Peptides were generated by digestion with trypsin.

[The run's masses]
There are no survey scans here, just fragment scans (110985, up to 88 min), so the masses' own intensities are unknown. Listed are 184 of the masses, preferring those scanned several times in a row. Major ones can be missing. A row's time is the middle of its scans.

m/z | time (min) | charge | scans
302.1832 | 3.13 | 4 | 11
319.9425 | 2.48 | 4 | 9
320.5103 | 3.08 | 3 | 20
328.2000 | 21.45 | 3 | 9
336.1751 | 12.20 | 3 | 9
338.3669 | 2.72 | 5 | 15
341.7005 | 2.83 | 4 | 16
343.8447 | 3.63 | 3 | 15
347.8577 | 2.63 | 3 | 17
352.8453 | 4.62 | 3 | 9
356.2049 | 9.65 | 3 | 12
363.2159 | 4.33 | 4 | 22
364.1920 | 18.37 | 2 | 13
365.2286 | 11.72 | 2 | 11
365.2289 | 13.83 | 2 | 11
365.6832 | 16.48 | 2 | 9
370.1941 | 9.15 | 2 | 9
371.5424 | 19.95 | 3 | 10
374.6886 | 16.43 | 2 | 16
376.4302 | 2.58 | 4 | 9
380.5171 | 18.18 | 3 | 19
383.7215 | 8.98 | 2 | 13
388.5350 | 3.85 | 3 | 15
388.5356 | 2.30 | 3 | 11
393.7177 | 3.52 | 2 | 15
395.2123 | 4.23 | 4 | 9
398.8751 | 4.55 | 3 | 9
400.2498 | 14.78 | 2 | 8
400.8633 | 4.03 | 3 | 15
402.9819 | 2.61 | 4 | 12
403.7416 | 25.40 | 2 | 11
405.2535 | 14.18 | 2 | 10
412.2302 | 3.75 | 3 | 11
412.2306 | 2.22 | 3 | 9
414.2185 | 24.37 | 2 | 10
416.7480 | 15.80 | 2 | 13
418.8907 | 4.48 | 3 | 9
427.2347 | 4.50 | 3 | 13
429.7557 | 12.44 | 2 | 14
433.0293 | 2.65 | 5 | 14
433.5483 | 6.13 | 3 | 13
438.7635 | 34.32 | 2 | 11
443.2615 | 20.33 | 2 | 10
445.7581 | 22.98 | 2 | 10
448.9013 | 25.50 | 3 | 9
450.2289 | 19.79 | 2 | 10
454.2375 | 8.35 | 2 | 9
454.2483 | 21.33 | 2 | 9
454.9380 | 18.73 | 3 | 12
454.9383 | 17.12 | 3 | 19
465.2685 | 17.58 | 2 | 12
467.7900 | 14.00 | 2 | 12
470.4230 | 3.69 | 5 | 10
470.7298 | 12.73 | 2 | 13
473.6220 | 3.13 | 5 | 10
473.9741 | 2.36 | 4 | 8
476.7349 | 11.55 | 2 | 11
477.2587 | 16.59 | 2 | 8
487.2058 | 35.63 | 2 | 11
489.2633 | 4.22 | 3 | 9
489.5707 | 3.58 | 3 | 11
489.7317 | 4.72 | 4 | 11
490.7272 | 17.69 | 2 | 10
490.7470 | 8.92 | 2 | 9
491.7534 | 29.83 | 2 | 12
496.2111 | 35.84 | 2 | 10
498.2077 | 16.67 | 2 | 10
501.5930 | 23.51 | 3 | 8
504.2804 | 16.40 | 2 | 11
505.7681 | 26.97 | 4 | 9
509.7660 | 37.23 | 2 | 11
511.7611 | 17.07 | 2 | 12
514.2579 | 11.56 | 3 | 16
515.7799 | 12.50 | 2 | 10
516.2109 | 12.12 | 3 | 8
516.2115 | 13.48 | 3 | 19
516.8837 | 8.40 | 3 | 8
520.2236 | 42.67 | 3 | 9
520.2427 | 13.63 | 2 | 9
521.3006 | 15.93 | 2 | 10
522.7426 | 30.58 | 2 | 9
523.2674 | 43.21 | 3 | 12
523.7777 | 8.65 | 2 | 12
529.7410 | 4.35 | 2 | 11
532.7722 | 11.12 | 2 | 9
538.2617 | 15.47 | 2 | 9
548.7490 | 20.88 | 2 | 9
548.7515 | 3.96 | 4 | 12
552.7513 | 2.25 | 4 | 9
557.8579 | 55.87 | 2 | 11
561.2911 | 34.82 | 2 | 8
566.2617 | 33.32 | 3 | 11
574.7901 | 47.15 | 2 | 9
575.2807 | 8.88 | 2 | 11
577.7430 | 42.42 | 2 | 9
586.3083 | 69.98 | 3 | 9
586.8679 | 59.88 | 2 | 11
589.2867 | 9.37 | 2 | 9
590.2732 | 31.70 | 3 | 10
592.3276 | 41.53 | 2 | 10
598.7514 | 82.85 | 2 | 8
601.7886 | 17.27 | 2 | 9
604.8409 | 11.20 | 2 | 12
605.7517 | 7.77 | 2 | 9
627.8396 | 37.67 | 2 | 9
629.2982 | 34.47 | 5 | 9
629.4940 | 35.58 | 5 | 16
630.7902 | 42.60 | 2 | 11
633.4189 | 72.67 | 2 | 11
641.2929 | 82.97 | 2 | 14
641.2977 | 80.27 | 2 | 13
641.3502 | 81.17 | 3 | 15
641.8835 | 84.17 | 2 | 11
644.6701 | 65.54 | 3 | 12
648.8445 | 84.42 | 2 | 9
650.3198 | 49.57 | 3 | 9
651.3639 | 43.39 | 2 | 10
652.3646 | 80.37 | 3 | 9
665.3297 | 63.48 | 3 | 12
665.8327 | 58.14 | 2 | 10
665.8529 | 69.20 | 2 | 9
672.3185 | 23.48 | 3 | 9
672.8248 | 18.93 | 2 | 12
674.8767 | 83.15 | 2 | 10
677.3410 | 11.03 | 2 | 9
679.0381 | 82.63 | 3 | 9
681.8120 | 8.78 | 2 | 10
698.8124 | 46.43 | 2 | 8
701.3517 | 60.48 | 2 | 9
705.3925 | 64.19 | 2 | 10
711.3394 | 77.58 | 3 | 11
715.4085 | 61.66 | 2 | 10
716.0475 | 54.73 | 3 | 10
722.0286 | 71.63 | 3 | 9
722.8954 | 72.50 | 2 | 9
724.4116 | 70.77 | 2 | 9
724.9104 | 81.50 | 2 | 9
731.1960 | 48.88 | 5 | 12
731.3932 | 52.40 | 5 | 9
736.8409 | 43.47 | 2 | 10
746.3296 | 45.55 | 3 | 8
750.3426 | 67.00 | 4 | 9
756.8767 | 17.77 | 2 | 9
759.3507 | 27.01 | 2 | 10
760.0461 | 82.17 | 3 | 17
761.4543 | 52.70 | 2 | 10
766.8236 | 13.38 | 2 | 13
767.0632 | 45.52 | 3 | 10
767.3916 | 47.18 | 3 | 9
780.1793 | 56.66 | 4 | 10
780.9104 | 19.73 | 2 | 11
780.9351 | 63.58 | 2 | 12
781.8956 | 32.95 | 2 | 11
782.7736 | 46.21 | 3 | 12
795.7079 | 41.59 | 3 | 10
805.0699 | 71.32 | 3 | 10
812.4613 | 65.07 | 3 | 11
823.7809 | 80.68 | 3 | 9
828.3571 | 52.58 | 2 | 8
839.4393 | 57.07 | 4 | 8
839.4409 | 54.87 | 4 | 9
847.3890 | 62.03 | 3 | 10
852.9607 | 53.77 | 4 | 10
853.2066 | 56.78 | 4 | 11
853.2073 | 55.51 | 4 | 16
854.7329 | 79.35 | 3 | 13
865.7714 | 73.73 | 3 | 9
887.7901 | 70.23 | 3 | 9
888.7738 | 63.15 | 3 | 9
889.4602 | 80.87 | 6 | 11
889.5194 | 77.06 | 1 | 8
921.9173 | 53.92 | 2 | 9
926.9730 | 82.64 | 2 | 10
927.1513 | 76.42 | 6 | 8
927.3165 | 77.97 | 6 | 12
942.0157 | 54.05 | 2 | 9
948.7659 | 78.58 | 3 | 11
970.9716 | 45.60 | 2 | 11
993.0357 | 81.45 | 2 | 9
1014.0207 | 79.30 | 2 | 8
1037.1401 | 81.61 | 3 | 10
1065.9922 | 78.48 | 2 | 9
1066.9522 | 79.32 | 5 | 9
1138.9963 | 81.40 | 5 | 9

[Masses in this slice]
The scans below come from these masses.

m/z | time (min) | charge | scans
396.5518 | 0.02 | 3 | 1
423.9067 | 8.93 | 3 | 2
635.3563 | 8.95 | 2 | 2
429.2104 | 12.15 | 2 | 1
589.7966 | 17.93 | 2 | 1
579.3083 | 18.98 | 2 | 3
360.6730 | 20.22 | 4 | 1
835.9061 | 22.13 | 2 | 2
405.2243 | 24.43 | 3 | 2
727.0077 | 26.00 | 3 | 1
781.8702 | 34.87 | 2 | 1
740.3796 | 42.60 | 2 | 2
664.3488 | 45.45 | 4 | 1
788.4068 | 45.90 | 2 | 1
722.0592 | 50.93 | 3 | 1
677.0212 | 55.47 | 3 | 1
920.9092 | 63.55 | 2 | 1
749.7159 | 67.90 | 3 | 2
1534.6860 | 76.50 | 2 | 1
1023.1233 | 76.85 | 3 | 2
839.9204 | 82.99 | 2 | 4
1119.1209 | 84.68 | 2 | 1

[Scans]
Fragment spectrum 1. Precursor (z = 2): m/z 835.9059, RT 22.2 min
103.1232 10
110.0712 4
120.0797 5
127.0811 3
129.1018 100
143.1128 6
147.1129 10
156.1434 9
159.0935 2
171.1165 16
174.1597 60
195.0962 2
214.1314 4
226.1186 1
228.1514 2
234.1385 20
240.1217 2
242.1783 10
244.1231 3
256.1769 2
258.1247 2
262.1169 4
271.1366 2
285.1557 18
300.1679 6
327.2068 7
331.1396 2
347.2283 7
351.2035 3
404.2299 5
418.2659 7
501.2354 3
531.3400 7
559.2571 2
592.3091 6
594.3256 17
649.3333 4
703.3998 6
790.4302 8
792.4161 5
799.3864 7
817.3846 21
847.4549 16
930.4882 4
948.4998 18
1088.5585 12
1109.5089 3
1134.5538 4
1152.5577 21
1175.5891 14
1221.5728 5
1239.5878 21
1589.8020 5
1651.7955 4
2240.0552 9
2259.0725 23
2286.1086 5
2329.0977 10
Peptide call: VANFSGM[Oxidation]TGSGDLAISK (confident, 99%)
Labelled peaks: 147.1129 y1, 347.2283 y3, 418.2659 y4, 703.3998 y7, 790.4302 y8, 847.4549 y9, 948.4998 y10, 1152.5577 y12, 1239.5878 y13, 285.1557 b3, 129.1018 y1-H2O, 930.4882 y10-H2O, 1088.5585 y12-CH4SO, 1134.5538 y12-H2O, 1175.5891 y13-CH4SO, 1221.5728 y13-H2O, 817.3846 b9-CH4SO, 120.0797 imm(F)

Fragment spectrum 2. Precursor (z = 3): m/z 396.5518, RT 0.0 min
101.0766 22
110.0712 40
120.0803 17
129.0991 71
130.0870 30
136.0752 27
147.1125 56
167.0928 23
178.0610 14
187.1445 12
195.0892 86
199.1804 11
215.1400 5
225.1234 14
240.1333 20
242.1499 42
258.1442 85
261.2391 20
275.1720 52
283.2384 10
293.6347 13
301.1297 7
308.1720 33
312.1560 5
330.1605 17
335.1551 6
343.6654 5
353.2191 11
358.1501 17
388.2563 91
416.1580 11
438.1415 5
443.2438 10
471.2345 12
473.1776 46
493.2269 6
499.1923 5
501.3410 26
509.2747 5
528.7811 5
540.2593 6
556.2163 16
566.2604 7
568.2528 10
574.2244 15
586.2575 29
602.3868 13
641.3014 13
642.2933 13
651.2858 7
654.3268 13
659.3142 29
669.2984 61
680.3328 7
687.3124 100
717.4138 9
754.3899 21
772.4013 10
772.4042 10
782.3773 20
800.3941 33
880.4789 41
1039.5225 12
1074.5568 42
Peptide call: LGHYDTLIQK (confident, 99%)
Labelled peaks: 147.1125 y1, 275.1720 y2, 388.2563 y3, 501.3410 y4, 602.3868 y5, 717.4138 y6, 880.4789 y7, 509.2747 y8++, 1074.5568 y9, 308.1720 b3, 471.2345 b4, 586.2575 b5, 293.6347 b5++, 687.3124 b6, 800.3941 b7, 130.0870 y1-NH3, 258.1442 y2-NH3, 528.7811 y9-H2O++, 568.2528 b5-H2O, 669.2984 b6-H2O, 335.1551 b6-H2O++, 782.3773 b7-H2O, 443.2438 a4, 659.3142 a6, 772.4013 a7, 167.0928 int GH-CO, 187.1445 int TL-CO, 195.0892 int GH, 215.1400 int TL, 242.1499 int IQ, 301.1297 int HY, 358.1501 int GHY, 416.1580 int HYD, 473.1776 int GHYD, 493.2269 int YDTL, 110.0712 imm(H), 136.0752 imm(Y)

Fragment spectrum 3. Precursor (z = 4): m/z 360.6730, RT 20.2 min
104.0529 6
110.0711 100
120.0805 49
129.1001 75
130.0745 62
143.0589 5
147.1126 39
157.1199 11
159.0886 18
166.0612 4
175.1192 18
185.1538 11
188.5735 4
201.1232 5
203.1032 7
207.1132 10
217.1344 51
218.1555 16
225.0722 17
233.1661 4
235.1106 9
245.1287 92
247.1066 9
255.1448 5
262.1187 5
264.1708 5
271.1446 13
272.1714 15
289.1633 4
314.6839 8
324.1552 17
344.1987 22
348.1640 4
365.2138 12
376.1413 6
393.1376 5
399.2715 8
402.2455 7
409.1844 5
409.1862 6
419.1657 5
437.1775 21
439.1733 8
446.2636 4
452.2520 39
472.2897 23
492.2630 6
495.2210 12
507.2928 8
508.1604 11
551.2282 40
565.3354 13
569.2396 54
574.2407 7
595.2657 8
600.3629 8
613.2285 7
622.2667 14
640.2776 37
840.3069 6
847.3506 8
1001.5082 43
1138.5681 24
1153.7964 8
Peptide call: DWHPSDHISFAK (confident, 99%)
Labelled peaks: 147.1126 y1, 452.2520 y4, 565.3354 y5, 1001.5082 y9, 1138.5681 y10, 439.1733 b3, 201.1232 y2-NH3, 437.1775 int HPSD, 110.0711 imm(H), 120.0805 imm(F)

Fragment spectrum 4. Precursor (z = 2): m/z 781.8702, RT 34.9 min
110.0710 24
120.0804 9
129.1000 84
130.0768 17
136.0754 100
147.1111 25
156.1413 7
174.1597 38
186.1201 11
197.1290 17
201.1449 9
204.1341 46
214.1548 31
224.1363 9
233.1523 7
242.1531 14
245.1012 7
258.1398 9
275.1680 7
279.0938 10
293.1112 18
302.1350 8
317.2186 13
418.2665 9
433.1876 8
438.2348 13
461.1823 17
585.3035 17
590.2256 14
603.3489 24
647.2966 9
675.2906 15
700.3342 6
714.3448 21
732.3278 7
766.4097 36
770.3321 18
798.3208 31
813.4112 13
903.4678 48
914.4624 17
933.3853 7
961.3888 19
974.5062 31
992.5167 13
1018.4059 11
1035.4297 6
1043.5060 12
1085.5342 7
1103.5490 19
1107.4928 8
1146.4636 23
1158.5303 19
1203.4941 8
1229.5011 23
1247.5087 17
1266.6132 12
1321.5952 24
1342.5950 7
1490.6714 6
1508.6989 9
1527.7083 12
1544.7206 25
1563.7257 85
Peptide call: QLYDETVEFYQK (confident, 99%)
Labelled peaks: 147.1111 y1, 275.1680 y2, 438.2348 y3, 585.3035 y4, 714.3448 y5, 813.4112 y6, 914.4624 y7, 1043.5060 y8, 1158.5303 y9, 1321.5952 y10, 242.1531 b2, 224.1363 b2-H2O, 1107.4928 b9-H2O, 214.1548 a2, 120.0804 imm(F), 136.0754 imm(Y)

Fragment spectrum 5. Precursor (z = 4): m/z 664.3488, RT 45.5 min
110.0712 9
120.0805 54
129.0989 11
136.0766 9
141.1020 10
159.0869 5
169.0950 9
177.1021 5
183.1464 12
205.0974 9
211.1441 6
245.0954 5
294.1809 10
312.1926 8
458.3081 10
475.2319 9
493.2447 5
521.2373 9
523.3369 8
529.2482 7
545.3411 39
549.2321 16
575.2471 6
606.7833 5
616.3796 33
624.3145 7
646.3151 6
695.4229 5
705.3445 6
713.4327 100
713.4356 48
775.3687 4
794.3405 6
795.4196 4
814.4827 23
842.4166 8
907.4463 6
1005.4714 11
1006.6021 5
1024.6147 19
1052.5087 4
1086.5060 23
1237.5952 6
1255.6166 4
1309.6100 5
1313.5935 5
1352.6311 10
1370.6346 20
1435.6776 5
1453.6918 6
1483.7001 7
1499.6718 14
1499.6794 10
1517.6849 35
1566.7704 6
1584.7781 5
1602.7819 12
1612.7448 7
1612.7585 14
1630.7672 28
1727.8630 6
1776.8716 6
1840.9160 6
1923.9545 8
Peptide call: FGTNTEYIHGIHM[Oxidation]LPLTPASGLIR (fairly confident, 85%)
Labelled peaks: 458.3081 y4, 545.3411 y5, 616.3796 y6, 713.4327 y7, 814.4827 y8, 1024.6147 y10, 205.0974 b2, 521.2373 b5, 1370.6346 b12, 1517.6849 b13, 1630.7672 b14, 1840.9160 b16, 695.4229 y7-H2O, 1006.6021 y10-H2O, 1352.6311 b12-H2O, 1453.6918 b13-CH4SO, 1499.6718 b13-H2O, 1566.7704 b14-CH4SO, 1612.7585 b14-H2O, 1923.9545 b17-H2O, 177.1021 a2, 493.2447 a5, 1602.7819 a14, 211.1441 int LP, 294.1809 int PLT-H2O, 312.1926 int PLT, 110.0712 imm(H), 120.0805 imm(F), 136.0766 imm(Y)

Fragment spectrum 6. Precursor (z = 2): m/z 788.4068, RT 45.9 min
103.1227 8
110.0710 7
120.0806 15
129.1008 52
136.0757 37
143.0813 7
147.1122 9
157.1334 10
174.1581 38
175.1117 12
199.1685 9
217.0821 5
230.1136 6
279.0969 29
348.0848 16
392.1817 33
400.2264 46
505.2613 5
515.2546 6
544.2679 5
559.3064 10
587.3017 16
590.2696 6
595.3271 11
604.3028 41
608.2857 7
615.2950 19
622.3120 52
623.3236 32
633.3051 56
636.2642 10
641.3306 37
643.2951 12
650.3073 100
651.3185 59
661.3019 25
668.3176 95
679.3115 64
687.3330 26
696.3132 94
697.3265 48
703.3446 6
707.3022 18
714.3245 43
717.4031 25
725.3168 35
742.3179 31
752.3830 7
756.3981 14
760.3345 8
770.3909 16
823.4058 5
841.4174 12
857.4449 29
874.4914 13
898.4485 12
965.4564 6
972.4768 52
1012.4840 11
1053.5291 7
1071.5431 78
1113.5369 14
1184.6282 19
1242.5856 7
Peptide call: YDLIVDTLQDPQR (confident, 99%)
Labelled peaks: 400.2264 y3, 515.2546 y4, 756.3981 y6, 857.4449 y7, 972.4768 y8, 1071.5431 y9, 1184.6282 y10, 279.0969 b2, 392.1817 b3, 505.2613 b4, 1053.5291 y9-H2O, 136.0757 imm(Y)

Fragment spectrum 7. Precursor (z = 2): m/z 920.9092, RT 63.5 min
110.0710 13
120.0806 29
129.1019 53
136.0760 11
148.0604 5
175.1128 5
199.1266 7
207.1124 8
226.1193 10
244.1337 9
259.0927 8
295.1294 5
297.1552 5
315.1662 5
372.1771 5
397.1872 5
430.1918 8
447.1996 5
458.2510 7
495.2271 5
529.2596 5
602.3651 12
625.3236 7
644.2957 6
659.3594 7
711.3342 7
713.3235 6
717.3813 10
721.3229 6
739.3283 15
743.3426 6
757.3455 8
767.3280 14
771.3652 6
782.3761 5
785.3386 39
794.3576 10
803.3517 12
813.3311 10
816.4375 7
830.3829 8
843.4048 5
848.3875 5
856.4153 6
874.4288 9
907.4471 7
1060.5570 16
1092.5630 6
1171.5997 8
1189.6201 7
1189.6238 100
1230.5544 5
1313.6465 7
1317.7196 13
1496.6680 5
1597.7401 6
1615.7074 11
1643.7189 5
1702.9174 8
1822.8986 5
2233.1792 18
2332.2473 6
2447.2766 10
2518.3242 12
Peptide call: EEILEETQEEVESFE selected as M+1 (fairly confident, 85%)
Labelled peaks: 148.0604 y1, 295.1294 y2, 259.0927 b2, 372.1771 b3, 743.3426 b6, 120.0806 imm(F)

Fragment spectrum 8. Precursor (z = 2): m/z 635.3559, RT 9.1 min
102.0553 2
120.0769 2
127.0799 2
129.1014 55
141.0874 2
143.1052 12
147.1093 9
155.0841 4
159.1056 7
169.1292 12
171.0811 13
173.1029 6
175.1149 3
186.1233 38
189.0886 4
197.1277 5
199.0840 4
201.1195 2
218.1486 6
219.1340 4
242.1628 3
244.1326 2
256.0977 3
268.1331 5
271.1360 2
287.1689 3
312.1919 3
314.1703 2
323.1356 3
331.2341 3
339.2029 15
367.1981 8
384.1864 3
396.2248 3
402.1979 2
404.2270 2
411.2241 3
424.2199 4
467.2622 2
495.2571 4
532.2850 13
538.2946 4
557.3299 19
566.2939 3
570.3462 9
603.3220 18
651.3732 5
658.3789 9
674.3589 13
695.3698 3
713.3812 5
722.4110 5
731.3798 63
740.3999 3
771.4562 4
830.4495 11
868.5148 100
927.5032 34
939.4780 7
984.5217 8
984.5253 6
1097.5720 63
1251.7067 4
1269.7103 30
Peptide call: DTGKPITPELAK (confident, 99%)
Labelled peaks: 218.1486 y2, 331.2341 y3, 557.3299 y5, 658.3789 y6, 771.4562 y7, 868.5148 y8, 402.1979 b4, 713.3812 b7, 939.4780 b9, 129.1014 y1-H2O, 384.1864 b4-H2O, 695.3698 b7-H2O, 189.0886 a2, 1269.7103 prec, 287.1689 int TGK, 312.1919 int PIT, 314.1703 int ELA, 411.2241 int PELA, 651.3732 int PITPEL, 102.0553 imm(E)

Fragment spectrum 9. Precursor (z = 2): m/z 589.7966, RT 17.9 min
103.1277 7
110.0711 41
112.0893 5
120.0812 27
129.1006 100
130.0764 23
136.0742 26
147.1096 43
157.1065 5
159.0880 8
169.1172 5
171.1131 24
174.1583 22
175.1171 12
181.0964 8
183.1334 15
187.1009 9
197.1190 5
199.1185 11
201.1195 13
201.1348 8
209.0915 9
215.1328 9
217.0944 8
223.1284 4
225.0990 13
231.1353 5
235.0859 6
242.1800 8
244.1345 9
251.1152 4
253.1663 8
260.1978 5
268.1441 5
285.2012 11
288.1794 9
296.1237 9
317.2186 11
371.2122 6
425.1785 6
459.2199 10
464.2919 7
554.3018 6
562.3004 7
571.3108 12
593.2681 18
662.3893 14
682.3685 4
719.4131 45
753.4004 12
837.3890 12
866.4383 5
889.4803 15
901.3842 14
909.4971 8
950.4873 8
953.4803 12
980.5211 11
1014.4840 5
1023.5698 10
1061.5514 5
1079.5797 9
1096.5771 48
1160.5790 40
Peptide call: QPSM[Oxidation]GPTFGIK (confident, 99%)
Labelled peaks: 260.1978 y2, 317.2186 y3, 464.2919 y4, 662.3893 y6, 719.4131 y7, 866.4383 y8, 953.4803 y9, 889.4803 y9-CH4SO, 209.0915 b2-NH3, 296.1237 b3-NH3, 901.3842 b9-H2O, 1014.4840 b10-H2O, 120.0812 imm(F)

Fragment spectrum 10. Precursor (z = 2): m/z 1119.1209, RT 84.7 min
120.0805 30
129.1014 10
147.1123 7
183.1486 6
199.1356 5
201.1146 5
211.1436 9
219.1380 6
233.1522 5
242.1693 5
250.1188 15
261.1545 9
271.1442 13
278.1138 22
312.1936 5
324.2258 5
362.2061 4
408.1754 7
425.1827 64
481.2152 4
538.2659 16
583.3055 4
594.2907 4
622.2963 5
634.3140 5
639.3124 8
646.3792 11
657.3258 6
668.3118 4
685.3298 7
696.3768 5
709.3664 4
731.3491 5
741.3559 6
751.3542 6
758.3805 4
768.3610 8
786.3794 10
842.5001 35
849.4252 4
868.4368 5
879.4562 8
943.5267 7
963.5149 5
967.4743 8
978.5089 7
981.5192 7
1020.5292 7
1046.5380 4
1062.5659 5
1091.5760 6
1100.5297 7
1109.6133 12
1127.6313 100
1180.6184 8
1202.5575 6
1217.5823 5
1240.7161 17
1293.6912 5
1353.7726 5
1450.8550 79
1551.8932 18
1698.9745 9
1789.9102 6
Peptide call: NYFLFTPLLPSTPVGTVELK selected as M+1 (confident, 99%)
Labelled peaks: 147.1123 y1, 646.3792 y6, 842.5001 y8, 1127.6313 y11, 1240.7161 y12, 1450.8550 y14, 1551.8932 y15, 1698.9745 y16, 278.1138 b2, 425.1827 b3, 538.2659 b4, 685.3298 b5, 786.3794 b6, 1109.6133 b9, 1293.6912 b11, 129.1014 y1-H2O, 668.3118 b5-NH3, 978.5089 b8-H2O, 250.1188 a2, 183.1486 int PL-CO, 211.1436 int PL, 312.1936 int TPL, 324.2258 int PLL, 362.2061 int LFT, 583.3055 int PVGTVE, 120.0805 imm(F)

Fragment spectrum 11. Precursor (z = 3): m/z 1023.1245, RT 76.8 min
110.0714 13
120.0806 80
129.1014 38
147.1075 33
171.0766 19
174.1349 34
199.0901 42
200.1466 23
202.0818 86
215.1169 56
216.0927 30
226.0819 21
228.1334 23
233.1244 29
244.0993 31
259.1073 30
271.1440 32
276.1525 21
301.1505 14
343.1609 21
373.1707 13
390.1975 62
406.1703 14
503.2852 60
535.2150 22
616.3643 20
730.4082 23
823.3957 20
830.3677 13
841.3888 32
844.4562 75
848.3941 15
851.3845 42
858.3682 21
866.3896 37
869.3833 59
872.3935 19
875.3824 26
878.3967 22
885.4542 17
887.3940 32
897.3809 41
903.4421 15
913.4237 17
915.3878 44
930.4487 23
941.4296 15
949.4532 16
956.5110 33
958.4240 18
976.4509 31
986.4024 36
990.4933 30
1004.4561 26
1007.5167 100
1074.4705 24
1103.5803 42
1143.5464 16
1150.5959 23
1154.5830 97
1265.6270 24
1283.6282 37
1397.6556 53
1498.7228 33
Peptide call: NSGFEGPWGAASNM[Oxidation]FTNEFYNNLLNEK (confident, 99%)
Labelled peaks: 276.1525 y2, 390.1975 y3, 503.2852 y4, 616.3643 y5, 730.4082 y6, 844.4562 y7, 1007.5167 y8, 1154.5830 y9, 1283.6282 y10, 1397.6556 y11, 1498.7228 y12, 823.3957 y13++, 202.0818 b2, 259.1073 b3, 406.1703 b4, 535.2150 b5, 875.3824 b8, 1074.4705 b11, 129.1014 y1-H2O, 373.1707 y3-NH3, 990.4933 y8-NH3, 1265.6270 y10-H2O, 986.4024 b10-NH3, 228.1334 int NL, 120.0806 imm(F)

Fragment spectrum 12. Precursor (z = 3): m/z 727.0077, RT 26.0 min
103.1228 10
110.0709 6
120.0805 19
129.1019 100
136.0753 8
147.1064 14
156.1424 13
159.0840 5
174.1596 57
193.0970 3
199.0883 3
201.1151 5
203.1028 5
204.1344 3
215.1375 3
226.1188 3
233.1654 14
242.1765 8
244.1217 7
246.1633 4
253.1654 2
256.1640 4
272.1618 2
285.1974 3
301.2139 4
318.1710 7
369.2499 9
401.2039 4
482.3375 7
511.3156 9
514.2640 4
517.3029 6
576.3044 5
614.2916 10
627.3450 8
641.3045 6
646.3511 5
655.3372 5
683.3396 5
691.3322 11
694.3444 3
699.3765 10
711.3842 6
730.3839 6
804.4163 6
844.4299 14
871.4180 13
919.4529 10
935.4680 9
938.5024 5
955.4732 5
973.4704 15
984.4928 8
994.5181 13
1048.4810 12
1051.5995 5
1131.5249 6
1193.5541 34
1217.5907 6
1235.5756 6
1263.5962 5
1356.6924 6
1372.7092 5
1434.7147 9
Peptide call: KNEAAIN[Deamidated]EIM[Oxidation]EDLDTNVDK (fairly confident, 90%)
Labelled peaks: 576.3044 y5, 691.3322 y6, 804.4163 y7, 919.4529 y8, 1048.4810 y9, 514.2640 b5, 627.3450 b6, 871.4180 b8, 984.4928 b9, 1131.5249 b10, 129.1019 y1-H2O, 226.1188 b2-NH3

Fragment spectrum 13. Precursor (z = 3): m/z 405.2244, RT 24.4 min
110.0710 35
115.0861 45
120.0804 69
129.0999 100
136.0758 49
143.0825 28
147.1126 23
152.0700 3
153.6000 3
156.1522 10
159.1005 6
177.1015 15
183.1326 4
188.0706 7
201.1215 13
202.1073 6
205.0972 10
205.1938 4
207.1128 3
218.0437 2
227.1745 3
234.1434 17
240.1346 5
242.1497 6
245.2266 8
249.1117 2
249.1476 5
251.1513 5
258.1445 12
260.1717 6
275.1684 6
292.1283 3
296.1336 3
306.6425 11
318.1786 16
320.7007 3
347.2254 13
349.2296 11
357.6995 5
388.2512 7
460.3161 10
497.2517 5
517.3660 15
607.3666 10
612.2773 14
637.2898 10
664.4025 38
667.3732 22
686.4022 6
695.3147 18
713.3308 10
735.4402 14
Relative to scan 2, the neutral mass is about 26.02 Da heavier. Recurring here: that scan's y1, y2 and y3. Shifted by that mass, divided by the ion's charge: that scan's b4 to 497.2517, b5 to 612.2773, b5++ to 306.6425, b6 to 713.3308.
Peptide call: [Delta:H(2)C(2)]-LGHYDTLIQK (leaning, 75%)
Labelled peaks: 147.1126 y1, 275.1684 y2, 388.2512 y3, 497.2517 b4, 612.2773 b5, 306.6425 b5++, 713.3308 b6, 258.1445 y2-NH3, 695.3147 b6-H2O, 110.0710 imm(H), 136.0758 imm(Y)

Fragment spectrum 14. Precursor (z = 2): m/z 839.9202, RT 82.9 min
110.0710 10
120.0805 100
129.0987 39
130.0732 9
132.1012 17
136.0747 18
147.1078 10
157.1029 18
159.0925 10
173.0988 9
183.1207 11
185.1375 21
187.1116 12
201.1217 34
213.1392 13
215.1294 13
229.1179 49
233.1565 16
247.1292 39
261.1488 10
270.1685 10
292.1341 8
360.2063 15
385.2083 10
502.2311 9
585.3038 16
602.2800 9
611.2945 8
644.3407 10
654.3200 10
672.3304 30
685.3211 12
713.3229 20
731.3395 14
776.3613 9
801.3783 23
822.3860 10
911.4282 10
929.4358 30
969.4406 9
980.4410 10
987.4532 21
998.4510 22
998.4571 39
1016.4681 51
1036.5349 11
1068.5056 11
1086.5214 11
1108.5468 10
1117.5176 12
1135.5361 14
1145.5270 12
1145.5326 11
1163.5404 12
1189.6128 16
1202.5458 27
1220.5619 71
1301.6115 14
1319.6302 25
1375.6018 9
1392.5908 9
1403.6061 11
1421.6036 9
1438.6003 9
Peptide call: SPGPYGIEQSFGVLDI (confident, 99%)
Labelled peaks: 132.1012 y1, 247.1292 y2, 502.2311 b5, 672.3304 b7, 801.3783 b8, 929.4358 b9, 1016.4681 b10, 1163.5404 b11, 1220.5619 b12, 1319.6302 b13, 229.1179 y2-H2O, 654.3200 b7-H2O, 911.4282 b9-H2O, 998.4571 b10-H2O, 1145.5270 b11-H2O, 1202.5458 b12-H2O, 1301.6115 b13-H2O, 644.3407 a7, 1135.5361 a11, 385.2083 int GVLD, 585.3038 int PGPYGI, 120.0805 imm(F), 136.0747 imm(Y)

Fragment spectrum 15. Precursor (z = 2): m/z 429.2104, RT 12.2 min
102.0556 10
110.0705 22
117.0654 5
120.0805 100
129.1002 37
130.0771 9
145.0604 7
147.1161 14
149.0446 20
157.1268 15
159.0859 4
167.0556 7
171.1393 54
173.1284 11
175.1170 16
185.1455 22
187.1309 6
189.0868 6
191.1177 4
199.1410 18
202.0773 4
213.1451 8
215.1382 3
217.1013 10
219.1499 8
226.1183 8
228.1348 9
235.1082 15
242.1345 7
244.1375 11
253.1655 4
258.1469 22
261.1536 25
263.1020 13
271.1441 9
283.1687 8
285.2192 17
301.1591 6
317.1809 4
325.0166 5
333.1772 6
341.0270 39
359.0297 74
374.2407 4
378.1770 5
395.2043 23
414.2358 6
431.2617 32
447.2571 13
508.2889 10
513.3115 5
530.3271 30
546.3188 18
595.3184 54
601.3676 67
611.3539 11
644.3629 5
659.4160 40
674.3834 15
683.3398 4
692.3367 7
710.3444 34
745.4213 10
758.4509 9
Peptide call: FDSIGYR (confident, 99%)
Labelled peaks: 175.1170 y1, 395.2043 y3, 508.2889 y4, 595.3184 y5, 710.3444 y6, 263.1020 b2, 378.1770 y3-NH3, 692.3367 y6-H2O, 235.1082 a2, 120.0805 imm(F)

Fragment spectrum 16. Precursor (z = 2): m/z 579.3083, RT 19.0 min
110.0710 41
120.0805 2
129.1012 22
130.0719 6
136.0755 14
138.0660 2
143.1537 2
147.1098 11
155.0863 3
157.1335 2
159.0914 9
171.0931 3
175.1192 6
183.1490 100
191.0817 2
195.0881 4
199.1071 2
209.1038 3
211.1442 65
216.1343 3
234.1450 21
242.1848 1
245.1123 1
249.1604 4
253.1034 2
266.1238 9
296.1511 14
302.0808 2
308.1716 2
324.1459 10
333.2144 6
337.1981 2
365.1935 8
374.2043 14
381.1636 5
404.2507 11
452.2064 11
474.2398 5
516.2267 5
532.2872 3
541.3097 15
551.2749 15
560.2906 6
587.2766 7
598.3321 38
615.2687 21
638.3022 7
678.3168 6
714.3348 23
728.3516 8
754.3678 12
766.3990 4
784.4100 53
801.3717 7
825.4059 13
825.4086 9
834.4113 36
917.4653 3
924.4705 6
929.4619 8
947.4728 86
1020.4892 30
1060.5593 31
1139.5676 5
Peptide call: PLYWGHAVSK (confident, 99%)
Labelled peaks: 234.1450 y2, 333.2144 y3, 404.2507 y4, 541.3097 y5, 598.3321 y6, 784.4100 y7, 947.4728 y8, 474.2398 y8++, 1060.5593 y9, 211.1442 b2, 374.2043 b3, 560.2906 b4, 754.3678 b6, 825.4059 b7, 924.4705 b8, 129.1012 y1-H2O, 216.1343 y2-H2O, 766.3990 y7-H2O, 929.4619 y8-H2O, 183.1490 a2, 195.0881 int GH, 209.1038 int HA, 266.1238 int GHA, 308.1716 int HAV, 365.1935 int GHAV, 452.2064 int WGHA, 110.0710 imm(H), 136.0755 imm(Y), 159.0914 imm(W)

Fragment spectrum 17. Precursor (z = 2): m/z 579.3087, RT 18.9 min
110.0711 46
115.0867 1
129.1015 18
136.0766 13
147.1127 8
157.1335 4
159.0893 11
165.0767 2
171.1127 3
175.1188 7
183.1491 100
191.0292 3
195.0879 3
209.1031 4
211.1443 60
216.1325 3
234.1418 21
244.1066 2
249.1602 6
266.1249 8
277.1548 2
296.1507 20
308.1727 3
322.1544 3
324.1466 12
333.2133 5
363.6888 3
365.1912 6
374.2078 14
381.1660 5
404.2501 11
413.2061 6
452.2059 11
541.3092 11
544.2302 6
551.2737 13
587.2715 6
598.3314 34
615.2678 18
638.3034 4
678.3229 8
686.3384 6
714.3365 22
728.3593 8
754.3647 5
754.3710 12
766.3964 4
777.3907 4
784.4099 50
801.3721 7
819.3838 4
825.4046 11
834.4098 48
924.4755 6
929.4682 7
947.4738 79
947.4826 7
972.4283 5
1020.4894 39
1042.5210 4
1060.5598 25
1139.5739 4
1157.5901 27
The same precursor as scan 16 and at about the same time. Recurring here: scan 16's y2, y3, y4, y5, y6, y7, y8 and y9.
Peptide call: PLYWGHAVSK (confident, 99%)
Labelled peaks: 147.1127 y1, 234.1418 y2, 333.2133 y3, 404.2501 y4, 541.3092 y5, 598.3314 y6, 784.4099 y7, 947.4738 y8, 1060.5598 y9, 211.1443 b2, 374.2078 b3, 754.3647 b6, 825.4046 b7, 413.2061 b7++, 924.4755 b8, 129.1015 y1-H2O, 216.1325 y2-H2O, 766.3964 y7-H2O, 929.4682 y8-H2O, 183.1491 a2, 171.1127 int AV, 195.0879 int GH, 209.1031 int HA, 244.1066 int WG, 249.1602 int LY-CO, 266.1249 int GHA, 277.1548 int LY, 308.1727 int HAV, 365.1912 int GHAV, 381.1660 int WGH, 452.2059 int WGHA, 544.2302 int YWGH, 110.0711 imm(H), 136.0766 imm(Y), 159.0893 imm(W)

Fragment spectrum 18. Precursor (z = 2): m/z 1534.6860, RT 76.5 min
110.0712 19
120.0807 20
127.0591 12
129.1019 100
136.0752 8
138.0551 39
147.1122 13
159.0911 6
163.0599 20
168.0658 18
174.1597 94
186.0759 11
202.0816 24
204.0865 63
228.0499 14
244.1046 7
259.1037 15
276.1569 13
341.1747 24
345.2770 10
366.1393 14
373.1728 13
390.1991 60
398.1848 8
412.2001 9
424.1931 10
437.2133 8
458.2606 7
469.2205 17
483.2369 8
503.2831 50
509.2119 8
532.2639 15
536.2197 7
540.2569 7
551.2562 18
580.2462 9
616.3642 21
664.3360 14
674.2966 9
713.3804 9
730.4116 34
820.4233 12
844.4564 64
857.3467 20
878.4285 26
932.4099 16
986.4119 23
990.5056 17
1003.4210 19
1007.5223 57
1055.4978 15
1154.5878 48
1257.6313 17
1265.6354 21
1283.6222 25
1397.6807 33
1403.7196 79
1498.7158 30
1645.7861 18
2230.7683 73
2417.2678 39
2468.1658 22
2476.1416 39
Peptide call: NSGFEGPWGAASNM[Oxidation]FTNEFYNNLLNEK selected as M+1 (confident, 98%)
Labelled peaks: 147.1122 y1, 276.1569 y2, 390.1991 y3, 503.2831 y4, 616.3642 y5, 730.4116 y6, 844.4564 y7, 1007.5223 y8, 1154.5878 y9, 1283.6222 y10, 1397.6807 y11, 1498.7158 y12, 1645.7861 y13, 2476.1416 y21, 202.0816 b2, 259.1037 b3, 1003.4210 b10, 129.1019 y1-H2O, 373.1728 y3-NH3, 713.3804 y6-NH3, 990.5056 y8-NH3, 1265.6354 y10-H2O, 857.3467 b8-H2O, 986.4119 b10-NH3, 398.1848 int GPWG, 412.2001 int PWGA, 483.2369 int PWGAA, 120.0807 imm(F), 136.0752 imm(Y), 159.0911 imm(W)

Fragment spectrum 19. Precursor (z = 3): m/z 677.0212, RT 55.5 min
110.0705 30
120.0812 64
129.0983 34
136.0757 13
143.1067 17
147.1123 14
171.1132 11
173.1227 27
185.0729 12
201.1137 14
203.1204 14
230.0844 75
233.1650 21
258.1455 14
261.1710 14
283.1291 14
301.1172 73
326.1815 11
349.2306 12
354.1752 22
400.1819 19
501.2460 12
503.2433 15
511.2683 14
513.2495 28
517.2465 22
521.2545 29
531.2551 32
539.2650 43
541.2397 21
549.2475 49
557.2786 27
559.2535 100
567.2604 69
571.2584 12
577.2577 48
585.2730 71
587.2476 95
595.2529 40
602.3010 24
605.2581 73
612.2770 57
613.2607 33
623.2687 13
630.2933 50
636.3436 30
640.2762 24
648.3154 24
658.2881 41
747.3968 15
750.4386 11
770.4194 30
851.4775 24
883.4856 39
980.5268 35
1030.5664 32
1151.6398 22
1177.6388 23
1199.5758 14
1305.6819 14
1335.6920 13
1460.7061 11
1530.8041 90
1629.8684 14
Peptide call: DNAVVPGAGAFFISASQHLK (fairly confident, 90%)
Labelled peaks: 147.1123 y1, 770.4194 y7, 883.4856 y8, 1030.5664 y9, 1177.6388 y10, 1305.6819 y12, 1530.8041 y15, 1629.8684 y16, 301.1172 b3, 400.1819 b4, 354.1752 int PGAGA, 501.2460 int PGAGAF, 110.0705 imm(H), 120.0812 imm(F)

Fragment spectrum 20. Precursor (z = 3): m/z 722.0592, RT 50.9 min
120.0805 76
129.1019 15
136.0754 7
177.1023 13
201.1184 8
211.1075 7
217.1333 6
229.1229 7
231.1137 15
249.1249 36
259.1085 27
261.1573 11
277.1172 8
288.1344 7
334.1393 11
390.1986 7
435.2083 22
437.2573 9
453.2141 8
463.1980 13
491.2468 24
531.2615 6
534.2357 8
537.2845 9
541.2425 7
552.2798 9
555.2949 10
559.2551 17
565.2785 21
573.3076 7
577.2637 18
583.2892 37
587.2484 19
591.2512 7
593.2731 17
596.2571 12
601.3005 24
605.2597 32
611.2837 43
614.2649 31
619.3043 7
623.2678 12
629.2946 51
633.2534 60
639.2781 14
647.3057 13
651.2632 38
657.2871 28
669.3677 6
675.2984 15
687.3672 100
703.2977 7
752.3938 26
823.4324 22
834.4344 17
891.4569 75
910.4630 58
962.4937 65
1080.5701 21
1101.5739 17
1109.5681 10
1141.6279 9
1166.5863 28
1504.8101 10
Peptide call: FPTVSKPVDIGISASLDYVR (leaning, 80%) / FTPVSKPVDIGISASLDYVR (doubtful, 10%)
The order of two neighbouring residues is in doubt.
Labelled peaks (first sequence): 437.2573 y3, 552.2798 y4, 752.3938 y6, 823.4324 y7, 910.4630 y8, 1080.5701 y10, 1504.8101 y14, 1141.6279 b11, 217.1333 a2, 120.0805 imm(F), 136.0754 imm(Y)

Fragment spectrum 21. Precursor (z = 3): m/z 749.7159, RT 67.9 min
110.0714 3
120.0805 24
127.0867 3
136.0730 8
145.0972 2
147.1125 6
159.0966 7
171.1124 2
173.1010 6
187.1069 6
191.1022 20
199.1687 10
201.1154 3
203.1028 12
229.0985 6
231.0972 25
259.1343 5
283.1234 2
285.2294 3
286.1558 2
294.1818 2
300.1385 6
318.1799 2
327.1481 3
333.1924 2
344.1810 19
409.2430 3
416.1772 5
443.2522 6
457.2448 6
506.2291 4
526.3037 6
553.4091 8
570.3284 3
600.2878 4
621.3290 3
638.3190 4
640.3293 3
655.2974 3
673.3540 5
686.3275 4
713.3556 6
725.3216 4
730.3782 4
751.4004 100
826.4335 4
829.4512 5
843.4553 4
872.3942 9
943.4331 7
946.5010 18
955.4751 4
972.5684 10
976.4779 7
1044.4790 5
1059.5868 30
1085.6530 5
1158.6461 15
Peptide call: IINNAFGIEEGLM[Oxidation]TTVHSITA (fairly confident, 85%)
Labelled peaks: 191.1022 y2, 829.4512 y8, 976.4779 y9, 638.3190 y12++, 526.3037 b5, 673.3540 b6, 730.3782 b7, 713.3556 b7-NH3, 826.4335 b8-NH3, 955.4751 b9-NH3, 110.0714 imm(H), 120.0805 imm(F)

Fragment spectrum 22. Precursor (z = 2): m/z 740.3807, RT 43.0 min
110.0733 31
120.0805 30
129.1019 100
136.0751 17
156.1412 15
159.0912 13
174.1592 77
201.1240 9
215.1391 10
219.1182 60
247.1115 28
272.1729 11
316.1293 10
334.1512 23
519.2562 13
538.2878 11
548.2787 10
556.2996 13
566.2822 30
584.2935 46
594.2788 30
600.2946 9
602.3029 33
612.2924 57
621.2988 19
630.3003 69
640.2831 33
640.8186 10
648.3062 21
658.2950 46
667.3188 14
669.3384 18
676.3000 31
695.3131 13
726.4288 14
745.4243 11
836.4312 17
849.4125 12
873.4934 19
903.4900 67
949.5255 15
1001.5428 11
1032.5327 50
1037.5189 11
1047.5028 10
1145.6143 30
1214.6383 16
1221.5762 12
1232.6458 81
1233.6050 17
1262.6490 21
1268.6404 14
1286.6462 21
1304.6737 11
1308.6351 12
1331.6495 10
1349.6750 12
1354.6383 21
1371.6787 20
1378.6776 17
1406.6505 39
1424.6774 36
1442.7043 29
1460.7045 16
Peptide call: M[Oxidation]VSLEGTLLADSAR selected as M+1 (confident, 99%)
Labelled peaks: 519.2562 y5, 745.4243 y7, 903.4900 y9, 1032.5327 y10, 1145.6143 y11, 1232.6458 y12, 247.1115 b2, 1233.6050 b12, 1214.6383 y12-H2O, 316.1293 b3-H2O, 219.1182 a2

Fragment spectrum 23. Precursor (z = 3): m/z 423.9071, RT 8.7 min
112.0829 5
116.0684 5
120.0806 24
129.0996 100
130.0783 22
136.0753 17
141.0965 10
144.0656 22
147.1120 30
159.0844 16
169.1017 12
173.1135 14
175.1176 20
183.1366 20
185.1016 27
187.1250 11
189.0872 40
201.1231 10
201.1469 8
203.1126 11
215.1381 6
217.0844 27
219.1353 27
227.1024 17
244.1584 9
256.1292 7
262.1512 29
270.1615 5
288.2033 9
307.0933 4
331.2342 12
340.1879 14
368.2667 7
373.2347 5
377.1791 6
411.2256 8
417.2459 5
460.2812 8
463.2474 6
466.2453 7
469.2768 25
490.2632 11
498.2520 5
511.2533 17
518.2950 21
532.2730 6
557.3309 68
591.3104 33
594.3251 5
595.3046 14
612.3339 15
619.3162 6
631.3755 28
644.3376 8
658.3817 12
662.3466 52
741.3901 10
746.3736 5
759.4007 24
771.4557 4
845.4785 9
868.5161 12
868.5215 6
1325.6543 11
Same neutral mass as scan 8, at another charge and at about the same time. Shared peaks include that scan's y3, y5, y6, y7 and y8.
Peptide call: DTGKPITPELAK (confident, 99%)
Labelled peaks: 147.1120 y1, 331.2342 y3, 460.2812 y4, 557.3309 y5, 658.3817 y6, 771.4557 y7, 868.5161 y8, 217.0844 b2, 612.3339 b6, 201.1231 y2-NH3, 270.1615 y5-H2O++, 594.3251 b6-H2O, 595.3046 b6-NH3, 189.0872 a2, 340.1879 int PEL, 411.2256 int PELA

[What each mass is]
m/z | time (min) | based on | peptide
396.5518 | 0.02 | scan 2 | LGHYDTLIQK
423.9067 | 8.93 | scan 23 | DTGKPITPELAK
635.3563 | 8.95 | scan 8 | DTGKPITPELAK
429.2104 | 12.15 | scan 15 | FDSIGYR
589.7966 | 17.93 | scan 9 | QPSM[Oxidation]GPTFGIK
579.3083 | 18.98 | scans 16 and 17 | PLYWGHAVSK
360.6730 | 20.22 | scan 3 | DWHPSDHISFAK
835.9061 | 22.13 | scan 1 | VANFSGM[Oxidation]TGSGDLAISK
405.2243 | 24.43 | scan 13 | [Delta:H(2)C(2)]-LGHYDTLIQK (uncertain)
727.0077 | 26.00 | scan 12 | KNEAAIN[Deamidated]EIM[Oxidation]EDLDTNVDK
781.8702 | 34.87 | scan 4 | QLYDETVEFYQK
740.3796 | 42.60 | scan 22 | M[Oxidation]VSLEGTLLADSAR selected as M+1
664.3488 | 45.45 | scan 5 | FGTNTEYIHGIHM[Oxidation]LPLTPASGLIR
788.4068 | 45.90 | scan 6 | YDLIVDTLQDPQR
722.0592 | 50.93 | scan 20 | FPTVSKPVDIGISASLDYVR (uncertain)
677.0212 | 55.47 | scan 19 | DNAVVPGAGAFFISASQHLK
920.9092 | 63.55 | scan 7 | EEILEETQEEVESFE selected as M+1
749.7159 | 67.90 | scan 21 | IINNAFGIEEGLM[Oxidation]TTVHSITA
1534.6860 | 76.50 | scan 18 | NSGFEGPWGAASNM[Oxidation]FTNEFYNNLLNEK selected as M+1
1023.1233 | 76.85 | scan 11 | NSGFEGPWGAASNM[Oxidation]FTNEFYNNLLNEK
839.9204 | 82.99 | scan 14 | SPGPYGIEQSFGVLDI
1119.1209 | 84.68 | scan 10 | NYFLFTPLLPSTPVGTVELK selected as M+1